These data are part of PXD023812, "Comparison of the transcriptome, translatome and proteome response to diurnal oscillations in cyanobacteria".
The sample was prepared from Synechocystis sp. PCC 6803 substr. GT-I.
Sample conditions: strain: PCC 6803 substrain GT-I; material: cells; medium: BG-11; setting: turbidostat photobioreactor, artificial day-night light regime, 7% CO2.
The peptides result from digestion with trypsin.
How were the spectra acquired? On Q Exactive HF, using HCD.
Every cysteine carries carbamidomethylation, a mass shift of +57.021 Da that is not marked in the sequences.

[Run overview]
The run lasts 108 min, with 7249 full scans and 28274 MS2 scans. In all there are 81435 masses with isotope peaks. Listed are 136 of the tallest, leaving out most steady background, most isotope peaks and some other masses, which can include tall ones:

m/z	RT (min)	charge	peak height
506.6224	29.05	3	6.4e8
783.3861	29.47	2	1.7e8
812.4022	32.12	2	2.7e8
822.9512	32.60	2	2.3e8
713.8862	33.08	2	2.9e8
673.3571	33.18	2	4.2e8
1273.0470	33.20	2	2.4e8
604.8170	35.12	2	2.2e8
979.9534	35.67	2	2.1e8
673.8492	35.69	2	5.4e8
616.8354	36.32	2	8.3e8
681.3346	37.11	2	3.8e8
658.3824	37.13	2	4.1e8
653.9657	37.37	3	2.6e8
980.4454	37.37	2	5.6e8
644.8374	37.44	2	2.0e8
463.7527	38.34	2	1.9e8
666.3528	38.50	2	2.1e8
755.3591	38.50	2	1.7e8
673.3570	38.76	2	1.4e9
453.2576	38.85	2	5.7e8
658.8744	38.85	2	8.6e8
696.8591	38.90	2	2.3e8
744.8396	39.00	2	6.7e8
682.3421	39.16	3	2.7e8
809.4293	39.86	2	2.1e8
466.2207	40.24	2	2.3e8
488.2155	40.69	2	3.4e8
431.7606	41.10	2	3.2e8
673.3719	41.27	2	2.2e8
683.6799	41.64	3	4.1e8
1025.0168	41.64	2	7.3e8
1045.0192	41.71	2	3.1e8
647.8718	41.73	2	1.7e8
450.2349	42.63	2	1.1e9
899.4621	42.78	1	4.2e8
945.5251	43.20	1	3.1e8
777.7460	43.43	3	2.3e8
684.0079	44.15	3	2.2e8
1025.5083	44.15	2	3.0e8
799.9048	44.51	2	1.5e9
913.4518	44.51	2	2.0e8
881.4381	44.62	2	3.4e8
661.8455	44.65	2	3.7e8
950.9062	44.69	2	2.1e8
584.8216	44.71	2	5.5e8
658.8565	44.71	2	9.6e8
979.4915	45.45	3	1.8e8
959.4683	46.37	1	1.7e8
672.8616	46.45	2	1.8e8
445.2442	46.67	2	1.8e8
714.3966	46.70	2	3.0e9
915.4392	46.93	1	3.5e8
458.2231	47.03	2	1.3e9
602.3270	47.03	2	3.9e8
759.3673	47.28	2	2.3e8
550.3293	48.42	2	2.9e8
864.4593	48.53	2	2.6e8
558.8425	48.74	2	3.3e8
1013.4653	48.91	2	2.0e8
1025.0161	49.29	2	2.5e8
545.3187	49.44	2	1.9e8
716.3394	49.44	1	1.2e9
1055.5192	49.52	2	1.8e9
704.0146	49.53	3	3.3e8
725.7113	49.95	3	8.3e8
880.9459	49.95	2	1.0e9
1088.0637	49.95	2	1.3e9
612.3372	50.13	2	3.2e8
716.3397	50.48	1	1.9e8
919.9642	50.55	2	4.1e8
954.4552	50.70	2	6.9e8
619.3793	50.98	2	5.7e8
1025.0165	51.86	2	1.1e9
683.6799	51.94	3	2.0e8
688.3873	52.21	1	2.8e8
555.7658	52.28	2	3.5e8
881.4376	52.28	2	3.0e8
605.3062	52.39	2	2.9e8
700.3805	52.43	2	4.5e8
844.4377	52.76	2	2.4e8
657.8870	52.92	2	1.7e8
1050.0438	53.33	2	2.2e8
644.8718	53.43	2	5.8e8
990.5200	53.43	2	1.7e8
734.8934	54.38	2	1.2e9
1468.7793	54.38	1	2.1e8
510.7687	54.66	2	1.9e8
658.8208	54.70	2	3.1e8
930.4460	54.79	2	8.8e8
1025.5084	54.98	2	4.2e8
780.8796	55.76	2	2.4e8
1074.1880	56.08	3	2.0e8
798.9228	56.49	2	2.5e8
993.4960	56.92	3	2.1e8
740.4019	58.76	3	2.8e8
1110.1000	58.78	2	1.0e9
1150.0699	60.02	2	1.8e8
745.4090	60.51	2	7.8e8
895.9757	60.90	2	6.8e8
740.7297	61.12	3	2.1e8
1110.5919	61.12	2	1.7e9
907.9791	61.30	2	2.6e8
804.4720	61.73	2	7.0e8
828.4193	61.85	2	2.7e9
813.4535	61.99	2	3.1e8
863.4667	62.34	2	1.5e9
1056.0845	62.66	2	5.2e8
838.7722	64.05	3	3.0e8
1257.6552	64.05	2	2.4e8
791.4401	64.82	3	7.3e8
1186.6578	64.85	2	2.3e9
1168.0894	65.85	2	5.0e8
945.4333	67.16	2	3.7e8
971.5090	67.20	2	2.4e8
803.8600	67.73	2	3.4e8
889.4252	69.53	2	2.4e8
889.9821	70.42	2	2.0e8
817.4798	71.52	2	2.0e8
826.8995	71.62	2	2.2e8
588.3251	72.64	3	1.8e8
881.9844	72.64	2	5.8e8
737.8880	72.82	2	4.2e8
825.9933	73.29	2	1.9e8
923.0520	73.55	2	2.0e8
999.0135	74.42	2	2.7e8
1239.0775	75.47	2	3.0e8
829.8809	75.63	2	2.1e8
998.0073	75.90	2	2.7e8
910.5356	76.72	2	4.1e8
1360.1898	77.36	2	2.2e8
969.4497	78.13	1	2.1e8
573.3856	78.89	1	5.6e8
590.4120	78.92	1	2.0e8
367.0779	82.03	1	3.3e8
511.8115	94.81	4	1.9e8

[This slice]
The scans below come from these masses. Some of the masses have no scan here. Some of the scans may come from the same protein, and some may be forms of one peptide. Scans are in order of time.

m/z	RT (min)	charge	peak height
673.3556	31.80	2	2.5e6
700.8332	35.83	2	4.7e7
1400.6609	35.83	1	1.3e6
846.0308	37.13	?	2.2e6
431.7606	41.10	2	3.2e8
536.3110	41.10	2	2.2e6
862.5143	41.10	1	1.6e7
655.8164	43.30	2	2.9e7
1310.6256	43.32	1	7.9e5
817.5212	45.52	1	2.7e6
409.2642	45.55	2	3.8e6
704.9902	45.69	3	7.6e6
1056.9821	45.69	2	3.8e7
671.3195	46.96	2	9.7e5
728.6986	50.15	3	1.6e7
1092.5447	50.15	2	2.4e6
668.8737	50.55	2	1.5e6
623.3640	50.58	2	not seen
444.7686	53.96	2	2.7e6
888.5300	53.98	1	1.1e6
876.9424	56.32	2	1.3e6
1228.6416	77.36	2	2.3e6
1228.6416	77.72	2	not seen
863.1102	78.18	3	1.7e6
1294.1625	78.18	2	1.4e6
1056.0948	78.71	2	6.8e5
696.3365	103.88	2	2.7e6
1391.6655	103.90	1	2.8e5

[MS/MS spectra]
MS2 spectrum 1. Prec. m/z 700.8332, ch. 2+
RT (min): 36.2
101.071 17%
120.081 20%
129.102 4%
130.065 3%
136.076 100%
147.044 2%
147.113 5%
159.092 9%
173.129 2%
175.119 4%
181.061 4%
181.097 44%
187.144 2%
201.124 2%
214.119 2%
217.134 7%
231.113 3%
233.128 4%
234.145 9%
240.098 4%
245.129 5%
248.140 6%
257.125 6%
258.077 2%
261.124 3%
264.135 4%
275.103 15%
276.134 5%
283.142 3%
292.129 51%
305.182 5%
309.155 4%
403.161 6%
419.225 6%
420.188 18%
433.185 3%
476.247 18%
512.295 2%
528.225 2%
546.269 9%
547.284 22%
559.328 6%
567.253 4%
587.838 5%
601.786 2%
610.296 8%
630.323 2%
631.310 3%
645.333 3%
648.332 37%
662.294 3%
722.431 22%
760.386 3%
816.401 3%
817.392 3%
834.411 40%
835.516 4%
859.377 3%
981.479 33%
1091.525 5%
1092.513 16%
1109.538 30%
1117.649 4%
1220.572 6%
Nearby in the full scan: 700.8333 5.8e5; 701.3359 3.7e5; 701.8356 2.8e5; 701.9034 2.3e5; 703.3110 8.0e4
Putative peptide: YQQFWTAGNASK, probability 99%
Source protein: Fructose-bisphosphate aldolase class 2 (fbaA, Q55664)
What each peak is: immonium Q = 101.071, immonium F = 120.081, y1-H2O = 129.102, immonium Y = 136.076, y1 = 147.113, immonium W = 159.092, y2 = 234.145, int(QF-CO) = 248.140, int(QQ) = 257.125, a2 = 264.135, b2-NH3 = 275.103, int(QF) = 276.134, b2 = 292.129, y3 = 305.182, b3-NH3 = 403.161, y4 = 419.225, b3 = 420.188, y5 = 476.247, y10-H2O++ = 546.269, y6 = 547.284, b4 = 567.253, y11-H2O++ = 610.296, y7-H2O = 630.323, y7-NH3 = 631.310, y7 = 648.332, y8-H2O = 816.401, y8-NH3 = 817.392, y8 = 834.411, y9 = 981.479, y10-H2O = 1091.525, y10-NH3 = 1092.513, y10 = 1109.538, y11-NH3 = 1220.572

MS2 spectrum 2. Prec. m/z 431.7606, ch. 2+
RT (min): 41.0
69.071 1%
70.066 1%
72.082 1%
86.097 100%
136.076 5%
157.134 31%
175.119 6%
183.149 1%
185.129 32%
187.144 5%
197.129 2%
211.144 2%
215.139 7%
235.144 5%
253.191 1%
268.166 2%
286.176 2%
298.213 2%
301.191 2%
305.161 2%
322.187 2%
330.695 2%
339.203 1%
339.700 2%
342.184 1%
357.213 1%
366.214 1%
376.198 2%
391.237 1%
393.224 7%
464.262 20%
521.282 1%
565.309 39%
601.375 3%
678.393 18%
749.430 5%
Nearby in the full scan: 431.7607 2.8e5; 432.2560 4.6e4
Putative peptide: LAITAAFR, probability 99%
Source protein: Fructose-bisphosphate aldolase class 2 (fbaA, Q55664)
What each peak is: immonium L/I = 86.097, a2 = 157.134, y1 = 175.119, b2 = 185.129, int(IT-CO) = 187.144, int(IT-H2O) = 197.129, int(IT) = 215.139, int(AIT-H2O) = 268.166, int(AIT) = 286.176, b3 = 298.213, y2-NH3 = 305.161, y2 = 322.187, y6-H2O++ = 330.695, y6++ = 339.700, int(AITA) = 357.213, y7-H2O++ = 366.214, y3-NH3 = 376.198, y3 = 393.224, y4 = 464.262, y5 = 565.309, y6 = 678.393, y7 = 749.430

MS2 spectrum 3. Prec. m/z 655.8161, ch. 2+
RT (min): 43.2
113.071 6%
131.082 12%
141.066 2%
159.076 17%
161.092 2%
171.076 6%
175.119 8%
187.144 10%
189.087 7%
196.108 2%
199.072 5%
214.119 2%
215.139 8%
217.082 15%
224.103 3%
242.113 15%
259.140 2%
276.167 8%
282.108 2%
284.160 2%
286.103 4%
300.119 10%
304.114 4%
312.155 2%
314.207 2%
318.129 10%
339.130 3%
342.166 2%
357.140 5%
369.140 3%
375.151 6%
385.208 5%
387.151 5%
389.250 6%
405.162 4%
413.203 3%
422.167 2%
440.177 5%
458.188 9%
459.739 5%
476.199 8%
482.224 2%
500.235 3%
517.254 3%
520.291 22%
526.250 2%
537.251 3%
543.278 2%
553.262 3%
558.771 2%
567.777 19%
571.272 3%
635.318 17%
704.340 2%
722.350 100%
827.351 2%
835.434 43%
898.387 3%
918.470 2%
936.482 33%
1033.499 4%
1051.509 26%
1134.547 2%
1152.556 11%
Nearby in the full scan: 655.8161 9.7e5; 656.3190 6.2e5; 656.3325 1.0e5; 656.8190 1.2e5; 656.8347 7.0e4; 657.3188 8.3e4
Putative peptide: ASTDTISDMLTR, probability 99%
Source protein: Small ribosomal subunit protein uS8 (rpsH, P73307)
What each peak is: a2 = 131.082, b2-H2O = 141.066, b2 = 159.076, int(ST-CO) = 161.092, int(ST-H2O) = 171.076, y1 = 175.119, int(TI-CO) = 187.144, int(ST) = 189.087, int(TD-H2O) = 199.072, int(TI) = 215.139, int(TD) = 217.082, b3-H2O = 242.113, y2-NH3 = 259.140, y2 = 276.167, int(STD-H2O) = 286.103, int(TDT-H2O) = 300.119, int(STD) = 304.114, int(TDT) = 318.129, b4-H2O = 357.140, b4 = 375.151, y3 = 389.250, int(STDT) = 405.162, b5-H2O = 458.188, y8-H2O++ = 459.739, b5 = 476.199, y9-H2O++ = 517.254, y4 = 520.291, y10-H2O++ = 567.777, b6-H2O = 571.272, y5 = 635.318, y6-H2O = 704.340, y6 = 722.350, y7 = 835.434, y8-H2O = 918.470, y8 = 936.482, y9-H2O = 1033.499, y9 = 1051.509, y10-H2O = 1134.547, y10 = 1152.556

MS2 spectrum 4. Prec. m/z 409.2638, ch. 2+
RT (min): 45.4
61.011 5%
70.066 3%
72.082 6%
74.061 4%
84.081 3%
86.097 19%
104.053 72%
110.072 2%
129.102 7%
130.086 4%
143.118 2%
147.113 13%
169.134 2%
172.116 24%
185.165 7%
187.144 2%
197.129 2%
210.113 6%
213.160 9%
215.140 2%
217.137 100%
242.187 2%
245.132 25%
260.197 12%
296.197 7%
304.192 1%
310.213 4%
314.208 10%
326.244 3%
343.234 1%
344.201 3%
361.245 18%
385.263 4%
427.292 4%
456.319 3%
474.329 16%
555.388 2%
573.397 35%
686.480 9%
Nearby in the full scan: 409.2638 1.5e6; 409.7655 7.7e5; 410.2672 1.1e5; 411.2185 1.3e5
Putative peptide: MLVLTLK, probability 99%
Source protein: Small ribosomal subunit protein uS8 (rpsH, P73307)
What each peak is: immonium V = 72.082, immonium T = 74.061, immonium K-NH3 = 84.081, immonium L/I = 86.097, immonium M = 104.053, y1-H2O = 129.102, y1-NH3 = 130.086, y1 = 147.113, int(LV-CO) = 185.165, int(LT-CO) = 187.144, int(LT-H2O) = 197.129, int(LV) = 213.160, int(LT) = 215.140, a2 = 217.137, y2-H2O = 242.187, b2 = 245.132, y2 = 260.197, int(VLT-H2O) = 296.197, int(VLT) = 314.208, int(LVL) = 326.244, y3-H2O = 343.234, b3 = 344.201, y3 = 361.245, int(LVLT) = 427.292, y4-H2O = 456.319, y4 = 474.329, y5-H2O = 555.388, y5 = 573.397, y6 = 686.480

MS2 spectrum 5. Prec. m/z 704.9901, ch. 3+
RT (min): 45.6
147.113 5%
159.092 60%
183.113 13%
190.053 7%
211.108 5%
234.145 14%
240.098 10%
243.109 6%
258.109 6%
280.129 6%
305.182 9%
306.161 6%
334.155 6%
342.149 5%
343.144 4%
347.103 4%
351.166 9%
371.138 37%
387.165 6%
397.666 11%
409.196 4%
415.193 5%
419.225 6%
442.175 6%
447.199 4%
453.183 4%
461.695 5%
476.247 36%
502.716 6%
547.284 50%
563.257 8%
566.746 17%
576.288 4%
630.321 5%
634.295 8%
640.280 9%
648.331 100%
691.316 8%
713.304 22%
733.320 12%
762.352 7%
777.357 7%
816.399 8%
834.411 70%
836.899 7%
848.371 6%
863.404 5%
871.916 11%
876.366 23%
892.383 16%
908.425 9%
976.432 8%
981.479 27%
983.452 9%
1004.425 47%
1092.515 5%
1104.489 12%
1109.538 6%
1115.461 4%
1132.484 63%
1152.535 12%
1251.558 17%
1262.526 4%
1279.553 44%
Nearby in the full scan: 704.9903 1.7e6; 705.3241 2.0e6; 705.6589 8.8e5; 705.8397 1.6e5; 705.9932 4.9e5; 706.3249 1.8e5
Relative to scan 1, the neutral mass is about 712.30 Da heavier. Recurring here: scan 1's y3, y4, y5, y6, y7, y8, y9 and y10. Shifted by that mass: scan 1's b2 to 1004.425 (b8 here), b3 to 1132.484 (b9 here), b4 to 1279.553 (b10 here).
Putative peptide: [Gln->pyro-Glu]-QVCADRYQQFWTAGNASK, probability 99%
Source protein: Fructose-bisphosphate aldolase class 2 (fbaA, Q55664)
What each peak is: y1 = 147.113, immonium W = 159.092, a2 = 183.113, b2 = 211.108, y2 = 234.145, int(AGN) = 243.109, y3 = 305.182, int(FW-CO) = 306.161, int(FW) = 334.155, a3 = 343.144, int(CAD) = 347.103, b3 = 371.138, y8-NH3++ = 409.196, y4 = 419.225, b4 = 442.175, y5 = 476.247, b8++ = 502.716, y6 = 547.284, int(DRYQ) = 563.257, b9++ = 566.746, int(RYQQ) = 576.288, y7-H2O = 630.321, b10++ = 640.280, y7 = 648.331, b6 = 713.304, b11++ = 733.320, y8-H2O = 816.399, y8 = 834.411, a7 = 848.371, y15-NH3++ = 863.404, y15++ = 871.916, b7 = 876.366, a8 = 976.432, y9 = 981.479, b8 = 1004.425, y10-NH3 = 1092.515, a9 = 1104.489, y10 = 1109.538, b9-NH3 = 1115.461, b9 = 1132.484, a10 = 1251.558, b10-NH3 = 1262.526, b10 = 1279.553

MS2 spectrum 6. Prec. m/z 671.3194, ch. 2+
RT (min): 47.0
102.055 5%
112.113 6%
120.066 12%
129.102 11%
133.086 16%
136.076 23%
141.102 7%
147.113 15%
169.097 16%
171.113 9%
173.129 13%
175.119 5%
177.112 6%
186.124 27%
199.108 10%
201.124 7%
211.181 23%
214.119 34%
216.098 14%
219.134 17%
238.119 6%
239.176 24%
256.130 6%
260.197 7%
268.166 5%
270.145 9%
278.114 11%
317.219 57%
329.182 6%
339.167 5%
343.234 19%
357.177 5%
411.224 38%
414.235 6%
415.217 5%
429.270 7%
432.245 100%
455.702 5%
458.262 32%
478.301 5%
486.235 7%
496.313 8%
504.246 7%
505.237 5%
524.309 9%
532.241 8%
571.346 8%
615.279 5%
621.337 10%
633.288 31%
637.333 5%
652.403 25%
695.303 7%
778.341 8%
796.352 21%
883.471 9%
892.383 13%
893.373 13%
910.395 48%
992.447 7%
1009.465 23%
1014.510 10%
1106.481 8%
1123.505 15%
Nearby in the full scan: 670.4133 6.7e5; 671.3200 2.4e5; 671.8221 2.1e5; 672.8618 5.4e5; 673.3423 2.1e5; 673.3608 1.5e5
Putative peptide: TPASFEYNVNVT, probability 99%
Source protein: Fructose-bisphosphate aldolase class 2 (fbaA, Q55664)
What each peak is: y1-H2O = 102.055, y1 = 120.066, immonium Y = 136.076, int(PA-CO) = 141.102, int(PA) = 169.097, a2 = 171.113, int(NV-CO) = 186.124, b2 = 199.108, y2-H2O = 201.124, int(NV) = 214.119, y2 = 219.134, int(PAS-H2O) = 238.119, int(PAS) = 256.130, b3 = 270.145, int(YN) = 278.114, a4 = 329.182, b4-H2O = 339.167, b4 = 357.177, y4-H2O = 414.235, y4-NH3 = 415.217, y4 = 432.245, b5-H2O = 486.235, b5 = 504.246, int(PASFE) = 532.241, b6-H2O = 615.279, b6 = 633.288, int(PASFEY) = 695.303, b7-H2O = 778.341, b7 = 796.352, b8-H2O = 892.383, b8-NH3 = 893.373, b8 = 910.395, b9 = 1009.465, b10-NH3 = 1106.481, b10 = 1123.505

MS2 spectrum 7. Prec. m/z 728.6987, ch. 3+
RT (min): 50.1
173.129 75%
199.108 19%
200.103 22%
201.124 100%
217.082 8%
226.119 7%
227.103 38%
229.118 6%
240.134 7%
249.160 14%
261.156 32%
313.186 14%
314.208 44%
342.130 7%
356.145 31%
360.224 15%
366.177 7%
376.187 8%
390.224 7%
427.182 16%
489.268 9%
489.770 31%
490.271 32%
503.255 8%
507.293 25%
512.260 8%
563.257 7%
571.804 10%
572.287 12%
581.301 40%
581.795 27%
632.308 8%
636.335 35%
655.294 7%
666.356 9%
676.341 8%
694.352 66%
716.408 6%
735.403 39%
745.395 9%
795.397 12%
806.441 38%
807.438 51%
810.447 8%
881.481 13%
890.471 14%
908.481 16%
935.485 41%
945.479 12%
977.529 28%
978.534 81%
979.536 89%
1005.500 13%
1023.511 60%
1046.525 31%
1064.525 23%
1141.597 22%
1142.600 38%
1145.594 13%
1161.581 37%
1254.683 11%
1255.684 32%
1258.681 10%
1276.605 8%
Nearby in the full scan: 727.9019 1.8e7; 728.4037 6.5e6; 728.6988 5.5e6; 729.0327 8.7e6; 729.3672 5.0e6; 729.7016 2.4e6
Putative peptide: LDHSQLLTDPEEAVEFVNK, probability 99%
Source protein: Fructose-bisphosphate aldolase class 2 (fbaA, Q55664)
What each peak is: int(PE-CO) = 199.108, a2 = 201.124, int(TD) = 217.082, int(PE) = 227.103, b2 = 229.118, y2 = 261.156, int(DPE) = 342.130, int(PEE) = 356.145, y3 = 360.224, b3 = 366.177, int(VEF) = 376.187, int(PEEA) = 427.182, y4-NH3 = 490.271, b9-H2O++ = 503.255, y4 = 507.293, b9++ = 512.260, b5-H2O = 563.257, y10-H2O++ = 572.287, y5 = 636.335, int(PEEAVE) = 655.294, a6 = 666.356, b6-H2O = 676.341, b6 = 694.352, y6 = 735.403, y7 = 806.441, b7 = 807.438, b8-H2O = 890.471, b8 = 908.481, y8 = 935.485, b9-H2O = 1005.500, b9 = 1023.511, y9-H2O = 1046.525, y9 = 1064.525, y10 = 1161.581, y11 = 1276.605

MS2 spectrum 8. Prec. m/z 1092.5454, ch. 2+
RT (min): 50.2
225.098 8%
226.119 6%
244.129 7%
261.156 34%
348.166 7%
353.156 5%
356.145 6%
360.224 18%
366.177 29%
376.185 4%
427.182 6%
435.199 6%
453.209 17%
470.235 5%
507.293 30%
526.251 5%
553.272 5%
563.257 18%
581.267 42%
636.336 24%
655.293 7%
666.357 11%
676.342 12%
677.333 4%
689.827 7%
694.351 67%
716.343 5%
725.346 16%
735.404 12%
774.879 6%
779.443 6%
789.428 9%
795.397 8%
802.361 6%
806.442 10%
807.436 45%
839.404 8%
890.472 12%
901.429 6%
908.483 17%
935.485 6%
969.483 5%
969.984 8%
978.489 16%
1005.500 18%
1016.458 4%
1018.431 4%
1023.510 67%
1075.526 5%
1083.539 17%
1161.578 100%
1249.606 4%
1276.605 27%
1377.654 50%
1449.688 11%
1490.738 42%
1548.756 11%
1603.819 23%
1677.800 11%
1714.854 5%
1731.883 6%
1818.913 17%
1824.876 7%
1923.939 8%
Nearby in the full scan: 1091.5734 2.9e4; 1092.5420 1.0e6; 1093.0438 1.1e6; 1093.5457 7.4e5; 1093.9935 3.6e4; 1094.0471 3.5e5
The same neutral mass as scan 7, in a different charge state and at about the same time. Shared peaks include that scan's y3, y4, y5, y6, y7, y8, y10 and y11.
Putative peptide: LDHSQLLTDPEEAVEFVNK, probability 99%
Source protein: Fructose-bisphosphate aldolase class 2 (fbaA, Q55664)
What each peak is: int(HS) = 225.098, y2-NH3 = 244.129, y2 = 261.156, b3-H2O = 348.166, int(HSQ) = 353.156, int(PEE) = 356.145, y3 = 360.224, b3 = 366.177, int(VEF) = 376.185, int(PEEA) = 427.182, b4-H2O = 435.199, b4 = 453.209, y4 = 507.293, int(PEEAV) = 526.251, a5 = 553.272, b5-H2O = 563.257, b5 = 581.267, y5 = 636.336, int(PEEAVE) = 655.293, a6 = 666.357, b6-H2O = 676.342, b12++ = 689.827, b6 = 694.351, b13-H2O++ = 716.343, b13++ = 725.346, y6 = 735.404, b14++ = 774.879, a7 = 779.443, b7-H2O = 789.428, y7 = 806.442, b7 = 807.436, b15++ = 839.404, b8-H2O = 890.472, b8 = 908.483, y8 = 935.485, y17-H2O++ = 969.483, y17-NH3++ = 969.984, y17++ = 978.489, b9-H2O = 1005.500, b9 = 1023.510, parent-H2O++ = 1083.539, y10 = 1161.578, b11 = 1249.606, y11 = 1276.605, y12 = 1377.654, b13 = 1449.688, y13 = 1490.738, b14 = 1548.756, y14 = 1603.819, b15 = 1677.800, y15-NH3 = 1714.854, y15 = 1731.883, y16 = 1818.913, b16 = 1824.876, b17 = 1923.939

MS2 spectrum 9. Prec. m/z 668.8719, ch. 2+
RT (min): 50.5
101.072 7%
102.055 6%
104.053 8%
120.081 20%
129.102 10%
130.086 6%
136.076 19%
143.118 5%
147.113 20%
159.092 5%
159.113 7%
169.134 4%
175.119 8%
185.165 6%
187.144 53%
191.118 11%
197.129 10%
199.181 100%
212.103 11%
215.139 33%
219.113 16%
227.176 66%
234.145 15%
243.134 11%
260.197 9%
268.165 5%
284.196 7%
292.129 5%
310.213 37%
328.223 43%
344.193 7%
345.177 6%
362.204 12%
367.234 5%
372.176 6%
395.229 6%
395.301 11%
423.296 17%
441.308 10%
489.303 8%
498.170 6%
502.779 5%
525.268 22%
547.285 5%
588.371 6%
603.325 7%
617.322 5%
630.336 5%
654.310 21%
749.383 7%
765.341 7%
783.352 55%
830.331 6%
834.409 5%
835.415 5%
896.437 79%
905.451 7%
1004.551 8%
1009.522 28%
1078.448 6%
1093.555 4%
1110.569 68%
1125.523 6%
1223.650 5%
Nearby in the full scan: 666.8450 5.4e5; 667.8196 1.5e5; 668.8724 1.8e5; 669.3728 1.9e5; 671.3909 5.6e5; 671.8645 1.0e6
Putative peptide: LLTLLEEYQSK, probability 99%
Source protein: Thylakoid-associated protein slr0729 (slr0729, P72673)
What each peak is: immonium Q = 101.072, immonium E = 102.055, y1-H2O = 129.102, y1-NH3 = 130.086, immonium Y = 136.076, y1 = 147.113, int(LT-CO) = 187.144, int(LT-H2O) = 197.129, a2 = 199.181, int(LT) = 215.139, b2 = 227.176, y2 = 234.145, int(LE) = 243.134, int(YQ) = 292.129, b3-H2O = 310.213, b3 = 328.223, y3-H2O = 344.193, y3-NH3 = 345.177, y3 = 362.204, int(LEE) = 372.176, b4-H2O = 423.296, b4 = 441.308, y4 = 525.268, y10-H2O++ = 603.325, y5 = 654.310, y6-H2O = 765.341, y6 = 783.352, y7 = 896.437, y8 = 1009.522, y9 = 1110.569, y10 = 1223.650

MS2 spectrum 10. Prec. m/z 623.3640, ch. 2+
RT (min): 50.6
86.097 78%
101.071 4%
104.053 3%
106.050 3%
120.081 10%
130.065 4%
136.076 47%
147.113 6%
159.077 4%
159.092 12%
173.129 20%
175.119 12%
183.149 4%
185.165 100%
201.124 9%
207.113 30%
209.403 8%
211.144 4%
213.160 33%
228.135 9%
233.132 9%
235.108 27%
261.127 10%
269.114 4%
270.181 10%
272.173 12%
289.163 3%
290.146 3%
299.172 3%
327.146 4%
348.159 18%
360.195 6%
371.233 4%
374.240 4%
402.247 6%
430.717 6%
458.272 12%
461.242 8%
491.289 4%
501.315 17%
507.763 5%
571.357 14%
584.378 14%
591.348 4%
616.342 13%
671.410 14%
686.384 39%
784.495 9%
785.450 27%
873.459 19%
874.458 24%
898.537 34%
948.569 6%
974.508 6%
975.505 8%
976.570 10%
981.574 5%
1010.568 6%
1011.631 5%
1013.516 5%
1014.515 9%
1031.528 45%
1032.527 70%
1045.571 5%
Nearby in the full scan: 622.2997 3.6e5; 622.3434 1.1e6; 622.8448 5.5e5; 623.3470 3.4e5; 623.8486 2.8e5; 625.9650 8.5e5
Putative peptide: YALNLSPINLK, probability 99%
Source protein: Slr6110 protein (slr6110, Q6YRP4)
What each peak is: immonium L/I = 86.097, immonium Y = 136.076, y1 = 147.113, a2 = 207.113, b2 = 235.108, int(ALN) = 299.172, y3 = 374.240, y5 = 584.378, y6 = 671.410, y7 = 784.495, y8 = 898.537
Likely also present: VIGTWADVLNR/2 at m/z 622.34, with y1 = 175.119, b2 = 213.160, b3 = 270.181, y2 = 289.163, y3 = 402.247, y4 = 501.315, y5 = 616.342, y7 = 873.459, y8 = 974.508, y9 = 1031.528

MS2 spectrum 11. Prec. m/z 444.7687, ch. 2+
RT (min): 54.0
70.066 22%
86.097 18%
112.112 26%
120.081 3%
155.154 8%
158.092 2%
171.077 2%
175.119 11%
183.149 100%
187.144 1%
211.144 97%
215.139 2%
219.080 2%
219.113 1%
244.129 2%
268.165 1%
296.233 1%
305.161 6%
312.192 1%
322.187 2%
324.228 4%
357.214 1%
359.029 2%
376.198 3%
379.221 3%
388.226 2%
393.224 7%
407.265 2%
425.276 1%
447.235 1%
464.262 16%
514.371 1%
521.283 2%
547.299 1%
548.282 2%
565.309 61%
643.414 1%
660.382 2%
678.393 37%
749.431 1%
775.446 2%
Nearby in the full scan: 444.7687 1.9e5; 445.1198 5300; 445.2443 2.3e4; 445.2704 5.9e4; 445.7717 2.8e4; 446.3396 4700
Relative to scan 2, the neutral mass is about 26.02 Da heavier. Recurring here: scan 2's y1, y2, y3, y4, y5, y6 and y7. Shifted by that mass: that scan's b2 to 211.144, b3 to 324.228.
Putative peptide: [Delta:H(2)C(2)]-LAITAAFR, probability 85%
Source protein: Fructose-bisphosphate aldolase class 2 (fbaA, Q55664)
What each peak is: immonium L/I = 86.097, a1 = 112.112, immonium F = 120.081, y1-NH3 = 158.092, y1 = 175.119, a2 = 183.149, int(IT-CO) = 187.144, b2 = 211.144, int(IT) = 215.139, int(AF) = 219.113, int(TAA) = 244.129, a3 = 296.233, y2-NH3 = 305.161, y2 = 322.187, b3 = 324.228, int(AITA) = 357.214, y3-NH3 = 376.198, y3 = 393.224, b4-H2O = 407.265, b4 = 425.276, y4-NH3 = 447.235, y4 = 464.262, y5-H2O = 547.299, y5-NH3 = 548.282, y5 = 565.309, y6-H2O = 660.382, y6 = 678.393, y7 = 749.431

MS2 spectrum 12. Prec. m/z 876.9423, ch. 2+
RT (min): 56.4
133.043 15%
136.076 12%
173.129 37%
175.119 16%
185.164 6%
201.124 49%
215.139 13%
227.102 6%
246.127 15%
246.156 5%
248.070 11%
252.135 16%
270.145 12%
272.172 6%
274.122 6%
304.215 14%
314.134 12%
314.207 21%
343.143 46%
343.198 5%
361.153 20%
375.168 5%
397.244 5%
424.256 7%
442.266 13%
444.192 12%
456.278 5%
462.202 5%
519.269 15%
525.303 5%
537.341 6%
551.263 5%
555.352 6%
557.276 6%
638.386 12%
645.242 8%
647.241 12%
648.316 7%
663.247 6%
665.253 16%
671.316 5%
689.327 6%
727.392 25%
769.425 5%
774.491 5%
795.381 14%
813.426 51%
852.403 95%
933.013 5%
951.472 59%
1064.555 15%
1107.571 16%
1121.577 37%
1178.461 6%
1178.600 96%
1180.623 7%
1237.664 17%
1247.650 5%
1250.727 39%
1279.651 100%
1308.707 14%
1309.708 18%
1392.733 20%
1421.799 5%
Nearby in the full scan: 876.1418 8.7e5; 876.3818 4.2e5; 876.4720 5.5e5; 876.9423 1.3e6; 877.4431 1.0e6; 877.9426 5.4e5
Putative peptide: ISCLTGGLVGFECLAR, probability 99%
Source protein: Slr6110 protein (slr6110, Q6YRP4)
What each peak is: immonium C(cam) = 133.043, a2 = 173.129, y1 = 175.119, b2 = 201.124, int(LT) = 215.139, int(CL-CO) = 246.127, y2 = 246.156, int(SC) = 248.070, int(CL) = 274.122, b3-H2O = 343.143, b3 = 361.153, int(CLT) = 375.168, int(SCLT) = 462.202, y4 = 519.269, b5-H2O = 557.276, y5 = 648.316, b7-H2O = 671.316, b7 = 689.327, y6 = 795.381, y7 = 852.403, y8 = 951.472, y9 = 1064.555, y10 = 1121.577, y11 = 1178.600, y12 = 1279.651, y13 = 1392.733

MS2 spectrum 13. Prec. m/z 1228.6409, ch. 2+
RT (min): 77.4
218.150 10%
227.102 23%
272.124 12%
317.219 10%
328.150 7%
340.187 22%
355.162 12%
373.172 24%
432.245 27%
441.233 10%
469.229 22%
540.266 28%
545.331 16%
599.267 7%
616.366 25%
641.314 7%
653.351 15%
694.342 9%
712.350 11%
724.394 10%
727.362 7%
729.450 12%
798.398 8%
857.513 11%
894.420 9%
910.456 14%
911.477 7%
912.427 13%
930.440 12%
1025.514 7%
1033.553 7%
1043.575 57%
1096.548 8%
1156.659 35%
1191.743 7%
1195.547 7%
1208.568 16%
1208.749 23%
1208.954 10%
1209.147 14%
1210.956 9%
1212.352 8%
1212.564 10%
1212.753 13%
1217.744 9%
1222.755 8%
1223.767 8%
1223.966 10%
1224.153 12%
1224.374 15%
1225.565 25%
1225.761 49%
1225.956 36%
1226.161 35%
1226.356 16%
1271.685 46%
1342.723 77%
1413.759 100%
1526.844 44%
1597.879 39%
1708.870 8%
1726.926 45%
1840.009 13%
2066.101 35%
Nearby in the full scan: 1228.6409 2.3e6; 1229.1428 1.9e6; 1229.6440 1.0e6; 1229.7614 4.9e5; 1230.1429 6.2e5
Putative peptide: TSTTPEIEALAADIGEQIAIDVAK, probability 99%
Source protein: Thylakoid-associated protein slr0729 (slr0729, P72673)
What each peak is: y2 = 218.150, int(PE) = 227.102, b3-H2O = 272.124, y3 = 317.219, int(TPE) = 328.150, int(PEI) = 340.187, b4-H2O = 373.172, y4 = 432.245, int(TPEI) = 441.233, int(PEIE) = 469.229, int(PEIEA) = 540.266, y5 = 545.331, b6-H2O = 599.267, y6 = 616.366, int(PEIEAL) = 653.351, b7-H2O = 712.350, y7 = 729.450, y8 = 857.513, b9-H2O = 912.427, b9 = 930.440, b10-H2O = 1025.514, y20++ = 1033.553, y10 = 1043.575, b11-H2O = 1096.548, y11 = 1156.659, y12 = 1271.685, y13 = 1342.723, y14 = 1413.759, y15 = 1526.844, y16 = 1597.879, y17 = 1726.926, y18 = 1840.009, y20 = 2066.101

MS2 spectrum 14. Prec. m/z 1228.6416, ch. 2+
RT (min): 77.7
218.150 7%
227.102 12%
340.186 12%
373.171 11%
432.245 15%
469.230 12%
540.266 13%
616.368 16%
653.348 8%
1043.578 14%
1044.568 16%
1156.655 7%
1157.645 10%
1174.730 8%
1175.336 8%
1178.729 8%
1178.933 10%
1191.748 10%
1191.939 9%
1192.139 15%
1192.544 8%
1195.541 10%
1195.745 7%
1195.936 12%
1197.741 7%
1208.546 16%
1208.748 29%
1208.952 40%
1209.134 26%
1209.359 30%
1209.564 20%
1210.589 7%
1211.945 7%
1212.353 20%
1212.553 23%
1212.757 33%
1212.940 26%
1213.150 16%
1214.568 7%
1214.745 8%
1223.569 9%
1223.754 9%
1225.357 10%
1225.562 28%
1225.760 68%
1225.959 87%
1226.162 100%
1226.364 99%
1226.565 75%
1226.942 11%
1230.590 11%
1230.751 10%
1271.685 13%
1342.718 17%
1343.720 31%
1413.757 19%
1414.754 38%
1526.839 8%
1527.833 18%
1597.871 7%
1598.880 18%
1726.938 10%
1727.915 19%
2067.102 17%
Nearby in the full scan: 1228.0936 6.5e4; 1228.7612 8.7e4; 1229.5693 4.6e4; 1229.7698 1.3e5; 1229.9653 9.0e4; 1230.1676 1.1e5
The same precursor as scan 13 and at about the same time. The peaks in common include scan 13's y10, y11, y12, y13, y14, y15, y16 and y17.
Putative peptide: TSTTPEIEALAADIGEQIAIDVAK, probability 90%
Source protein: Thylakoid-associated protein slr0729 (slr0729, P72673)
What each peak is: y2 = 218.150, b4-H2O = 373.171, y4 = 432.245, y6 = 616.368, y10 = 1043.578, y11 = 1156.655, y12 = 1271.685, y13 = 1342.718, y14 = 1413.757, y15 = 1526.839, y16 = 1597.871, y17 = 1726.938

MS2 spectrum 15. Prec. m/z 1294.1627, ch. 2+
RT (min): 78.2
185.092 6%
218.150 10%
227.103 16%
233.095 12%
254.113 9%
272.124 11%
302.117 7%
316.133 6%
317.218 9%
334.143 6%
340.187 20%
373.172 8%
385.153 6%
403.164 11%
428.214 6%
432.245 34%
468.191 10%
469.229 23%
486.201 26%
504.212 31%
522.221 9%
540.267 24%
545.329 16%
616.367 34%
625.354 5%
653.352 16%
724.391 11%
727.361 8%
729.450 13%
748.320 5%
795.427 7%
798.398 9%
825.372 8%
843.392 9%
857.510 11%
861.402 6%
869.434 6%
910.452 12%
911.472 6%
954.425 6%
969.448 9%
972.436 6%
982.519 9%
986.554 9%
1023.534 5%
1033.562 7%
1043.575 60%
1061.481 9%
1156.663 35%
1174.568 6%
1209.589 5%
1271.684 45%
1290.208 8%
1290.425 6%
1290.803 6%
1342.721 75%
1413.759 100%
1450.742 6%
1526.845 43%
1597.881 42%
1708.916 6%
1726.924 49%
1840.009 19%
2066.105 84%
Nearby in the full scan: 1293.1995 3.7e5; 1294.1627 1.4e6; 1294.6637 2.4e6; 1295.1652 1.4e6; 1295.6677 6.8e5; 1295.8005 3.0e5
Against scan 14, the neutral mass is about 131.04 Da heavier. Shared peaks include scan 14's y10, y11, y12, y13, y14, y15, y16 and y17.
Putative peptide: MTSTTPEIEALAADIGEQIAIDVAK, probability 99%
Source protein: Thylakoid-associated protein slr0729 (slr0729, P72673)
What each peak is: y2 = 218.150, int(PE) = 227.103, b2 = 233.095, b3-H2O = 302.117, y3 = 317.218, int(PEI) = 340.187, b4-H2O = 403.164, int(IGEQ) = 428.214, y4 = 432.245, int(PEIE) = 469.229, b5-H2O = 504.212, b5 = 522.221, int(PEIEA) = 540.267, y5 = 545.329, y6 = 616.367, int(PEIEAL) = 653.352, y7 = 729.450, b7 = 748.320, b8-H2O = 843.392, y8 = 857.510, b8 = 861.402, b9-H2O = 972.436, y9 = 986.554, y20++ = 1033.562, y10 = 1043.575, b10 = 1061.481, y11 = 1156.663, b11 = 1174.568, y12 = 1271.684, y13 = 1342.721, y14 = 1413.759, y15 = 1526.845, y16 = 1597.881, y17-H2O = 1708.916, y17 = 1726.924, y18 = 1840.009, y20 = 2066.105

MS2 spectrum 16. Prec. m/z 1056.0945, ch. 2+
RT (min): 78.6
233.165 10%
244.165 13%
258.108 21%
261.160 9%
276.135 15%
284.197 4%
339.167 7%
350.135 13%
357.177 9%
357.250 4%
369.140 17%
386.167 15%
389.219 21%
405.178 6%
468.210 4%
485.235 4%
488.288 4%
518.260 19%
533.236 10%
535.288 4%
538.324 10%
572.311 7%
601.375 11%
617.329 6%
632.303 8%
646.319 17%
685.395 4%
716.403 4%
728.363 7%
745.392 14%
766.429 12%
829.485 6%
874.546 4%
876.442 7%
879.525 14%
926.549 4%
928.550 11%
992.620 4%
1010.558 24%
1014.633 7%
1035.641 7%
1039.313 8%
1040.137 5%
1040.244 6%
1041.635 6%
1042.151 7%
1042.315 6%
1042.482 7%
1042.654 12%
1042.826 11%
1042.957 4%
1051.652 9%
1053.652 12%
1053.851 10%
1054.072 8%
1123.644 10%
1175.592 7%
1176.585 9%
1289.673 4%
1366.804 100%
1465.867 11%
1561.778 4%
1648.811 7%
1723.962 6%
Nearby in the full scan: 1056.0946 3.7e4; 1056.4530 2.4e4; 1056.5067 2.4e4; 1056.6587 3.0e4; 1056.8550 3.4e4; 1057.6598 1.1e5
Putative peptide: IFQEQVPDLIVLDLMLPK, probability 99%
Source protein: OmpR subfamily (sll0649, P72948)
What each peak is: a2 = 233.165, y2 = 244.165, int(QE) = 258.108, b2 = 261.160, int(FQ) = 276.135, int(EQV-H2O) = 339.167, int(EQV) = 357.177, y3 = 357.250, int(QEQ) = 386.167, b3 = 389.219, int(FQE) = 405.178, int(QEQV) = 485.235, y4 = 488.288, b4 = 518.260, int(FQEQ) = 533.236, int(PDLIV) = 538.324, y5 = 601.375, b5 = 646.319, y6 = 716.403, b6-NH3 = 728.363, b6 = 745.392, y7 = 829.485, y8 = 928.550, y9 = 1041.635, y12 = 1366.804, y13 = 1465.867

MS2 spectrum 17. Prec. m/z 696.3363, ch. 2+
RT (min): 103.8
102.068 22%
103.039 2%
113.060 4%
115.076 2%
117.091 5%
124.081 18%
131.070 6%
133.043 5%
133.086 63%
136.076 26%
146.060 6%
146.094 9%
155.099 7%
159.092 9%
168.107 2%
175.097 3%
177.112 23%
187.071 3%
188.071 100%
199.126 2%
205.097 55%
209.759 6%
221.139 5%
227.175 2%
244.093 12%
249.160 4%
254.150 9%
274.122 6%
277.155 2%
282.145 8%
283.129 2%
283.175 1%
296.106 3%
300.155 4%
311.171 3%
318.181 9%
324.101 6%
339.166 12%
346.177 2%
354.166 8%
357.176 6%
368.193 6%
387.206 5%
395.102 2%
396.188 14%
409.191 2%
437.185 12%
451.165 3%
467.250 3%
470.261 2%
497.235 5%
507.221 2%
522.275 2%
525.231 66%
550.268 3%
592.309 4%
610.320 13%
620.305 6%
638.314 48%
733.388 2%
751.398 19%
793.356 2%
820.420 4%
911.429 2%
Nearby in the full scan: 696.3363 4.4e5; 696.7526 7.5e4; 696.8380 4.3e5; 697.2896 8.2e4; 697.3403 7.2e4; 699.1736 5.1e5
Putative peptide: [Gln->pyro-Glu]-QGIGGEILCYIW, probability 99%
Source protein: Small ribosomal subunit protein uS8 (rpsH, P73307)
What each peak is: immonium C(cam) = 133.043, immonium Y = 136.076, immonium W = 159.092, int(GE) = 187.071, y1 = 205.097, int(IL) = 227.175, int(GGE) = 244.093, int(YI-CO) = 249.160, a3 = 254.150, int(LC) = 274.122, int(YI) = 277.155, b3 = 282.145, int(CY-CO) = 296.106, int(GEI) = 300.155, a4 = 311.171, y2 = 318.181, int(CY) = 324.101, b4 = 339.166, int(IGGE) = 357.176, a5 = 368.193, int(ILC) = 387.206, b5 = 396.188, int(LCY) = 437.185, a6 = 497.235, b6-H2O = 507.221, b6 = 525.231, int(ILCY) = 550.268, a7 = 610.320, b7-H2O = 620.305, b7 = 638.314, b8-H2O = 733.388, b8 = 751.398, b9 = 911.429

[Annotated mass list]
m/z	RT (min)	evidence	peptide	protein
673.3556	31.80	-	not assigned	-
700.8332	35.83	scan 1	YQQFWTAGNASK	fbaA
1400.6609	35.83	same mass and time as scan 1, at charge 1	YQQFWTAGNASK	fbaA
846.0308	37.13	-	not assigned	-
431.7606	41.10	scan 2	LAITAAFR	fbaA
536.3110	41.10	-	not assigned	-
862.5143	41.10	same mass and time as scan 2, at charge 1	LAITAAFR	fbaA
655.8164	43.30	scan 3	ASTDTISDMLTR	rpsH
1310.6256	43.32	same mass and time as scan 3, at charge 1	ASTDTISDMLTR	rpsH
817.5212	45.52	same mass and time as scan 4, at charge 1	MLVLTLK	rpsH
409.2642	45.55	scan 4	MLVLTLK	rpsH
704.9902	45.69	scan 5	[Gln->pyro-Glu]-QVCADRYQQFWTAGNASK	fbaA
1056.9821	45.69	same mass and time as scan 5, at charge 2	[Gln->pyro-Glu]-QVCADRYQQFWTAGNASK	fbaA
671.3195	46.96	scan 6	TPASFEYNVNVT	fbaA
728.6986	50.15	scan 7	LDHSQLLTDPEEAVEFVNK	fbaA
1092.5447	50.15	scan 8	LDHSQLLTDPEEAVEFVNK	fbaA
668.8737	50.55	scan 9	LLTLLEEYQSK	slr0729
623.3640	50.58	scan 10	YALNLSPINLK	Slr6110 protein (Q6YRP4)
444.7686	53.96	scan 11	[Delta:H(2)C(2)]-LAITAAFR	fbaA
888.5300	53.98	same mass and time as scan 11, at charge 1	[Delta:H(2)C(2)]-LAITAAFR	fbaA
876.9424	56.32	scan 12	ISCLTGGLVGFECLAR	Slr6110 protein (Q6YRP4)
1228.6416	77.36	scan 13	TSTTPEIEALAADIGEQIAIDVAK	slr0729
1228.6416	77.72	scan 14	TSTTPEIEALAADIGEQIAIDVAK	slr0729
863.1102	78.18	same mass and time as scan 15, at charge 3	MTSTTPEIEALAADIGEQIAIDVAK	slr0729
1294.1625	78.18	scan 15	MTSTTPEIEALAADIGEQIAIDVAK	slr0729
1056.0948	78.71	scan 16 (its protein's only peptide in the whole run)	IFQEQVPDLIVLDLMLPK	OmpR subfamily (P72948) (rests on one peptide)
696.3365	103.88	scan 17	[Gln->pyro-Glu]-QGIGGEILCYIW	rpsH
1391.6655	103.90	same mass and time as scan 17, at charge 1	[Gln->pyro-Glu]-QGIGGEILCYIW	rpsH

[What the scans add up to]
- Scans 1, 2, 5, 6, 7, 8 and 11: 5 peptides of Fructose-bisphosphate aldolase class 2 (fbaA, Q55664). These scans cover residues 114-125, 166-184, 282-289 and 314-331 of its 359 residues.
- Scans 3, 4 and 17: 3 peptides of Small ribosomal subunit protein uS8 (rpsH, P73307). These scans cover residues 2-13, 59-65 and 122-133 of its 133 residues.
- Scans 9, 13, 14 and 15: 3 peptides of Thylakoid-associated protein slr0729 (slr0729, P72673). These scans cover residues 1-25 and 89-99 of its 101 residues.
- Scans 10 and 12: 2 peptides of Slr6110 protein (slr6110, Q6YRP4). These scans cover residues 181-196 and 246-256 of its 416 residues.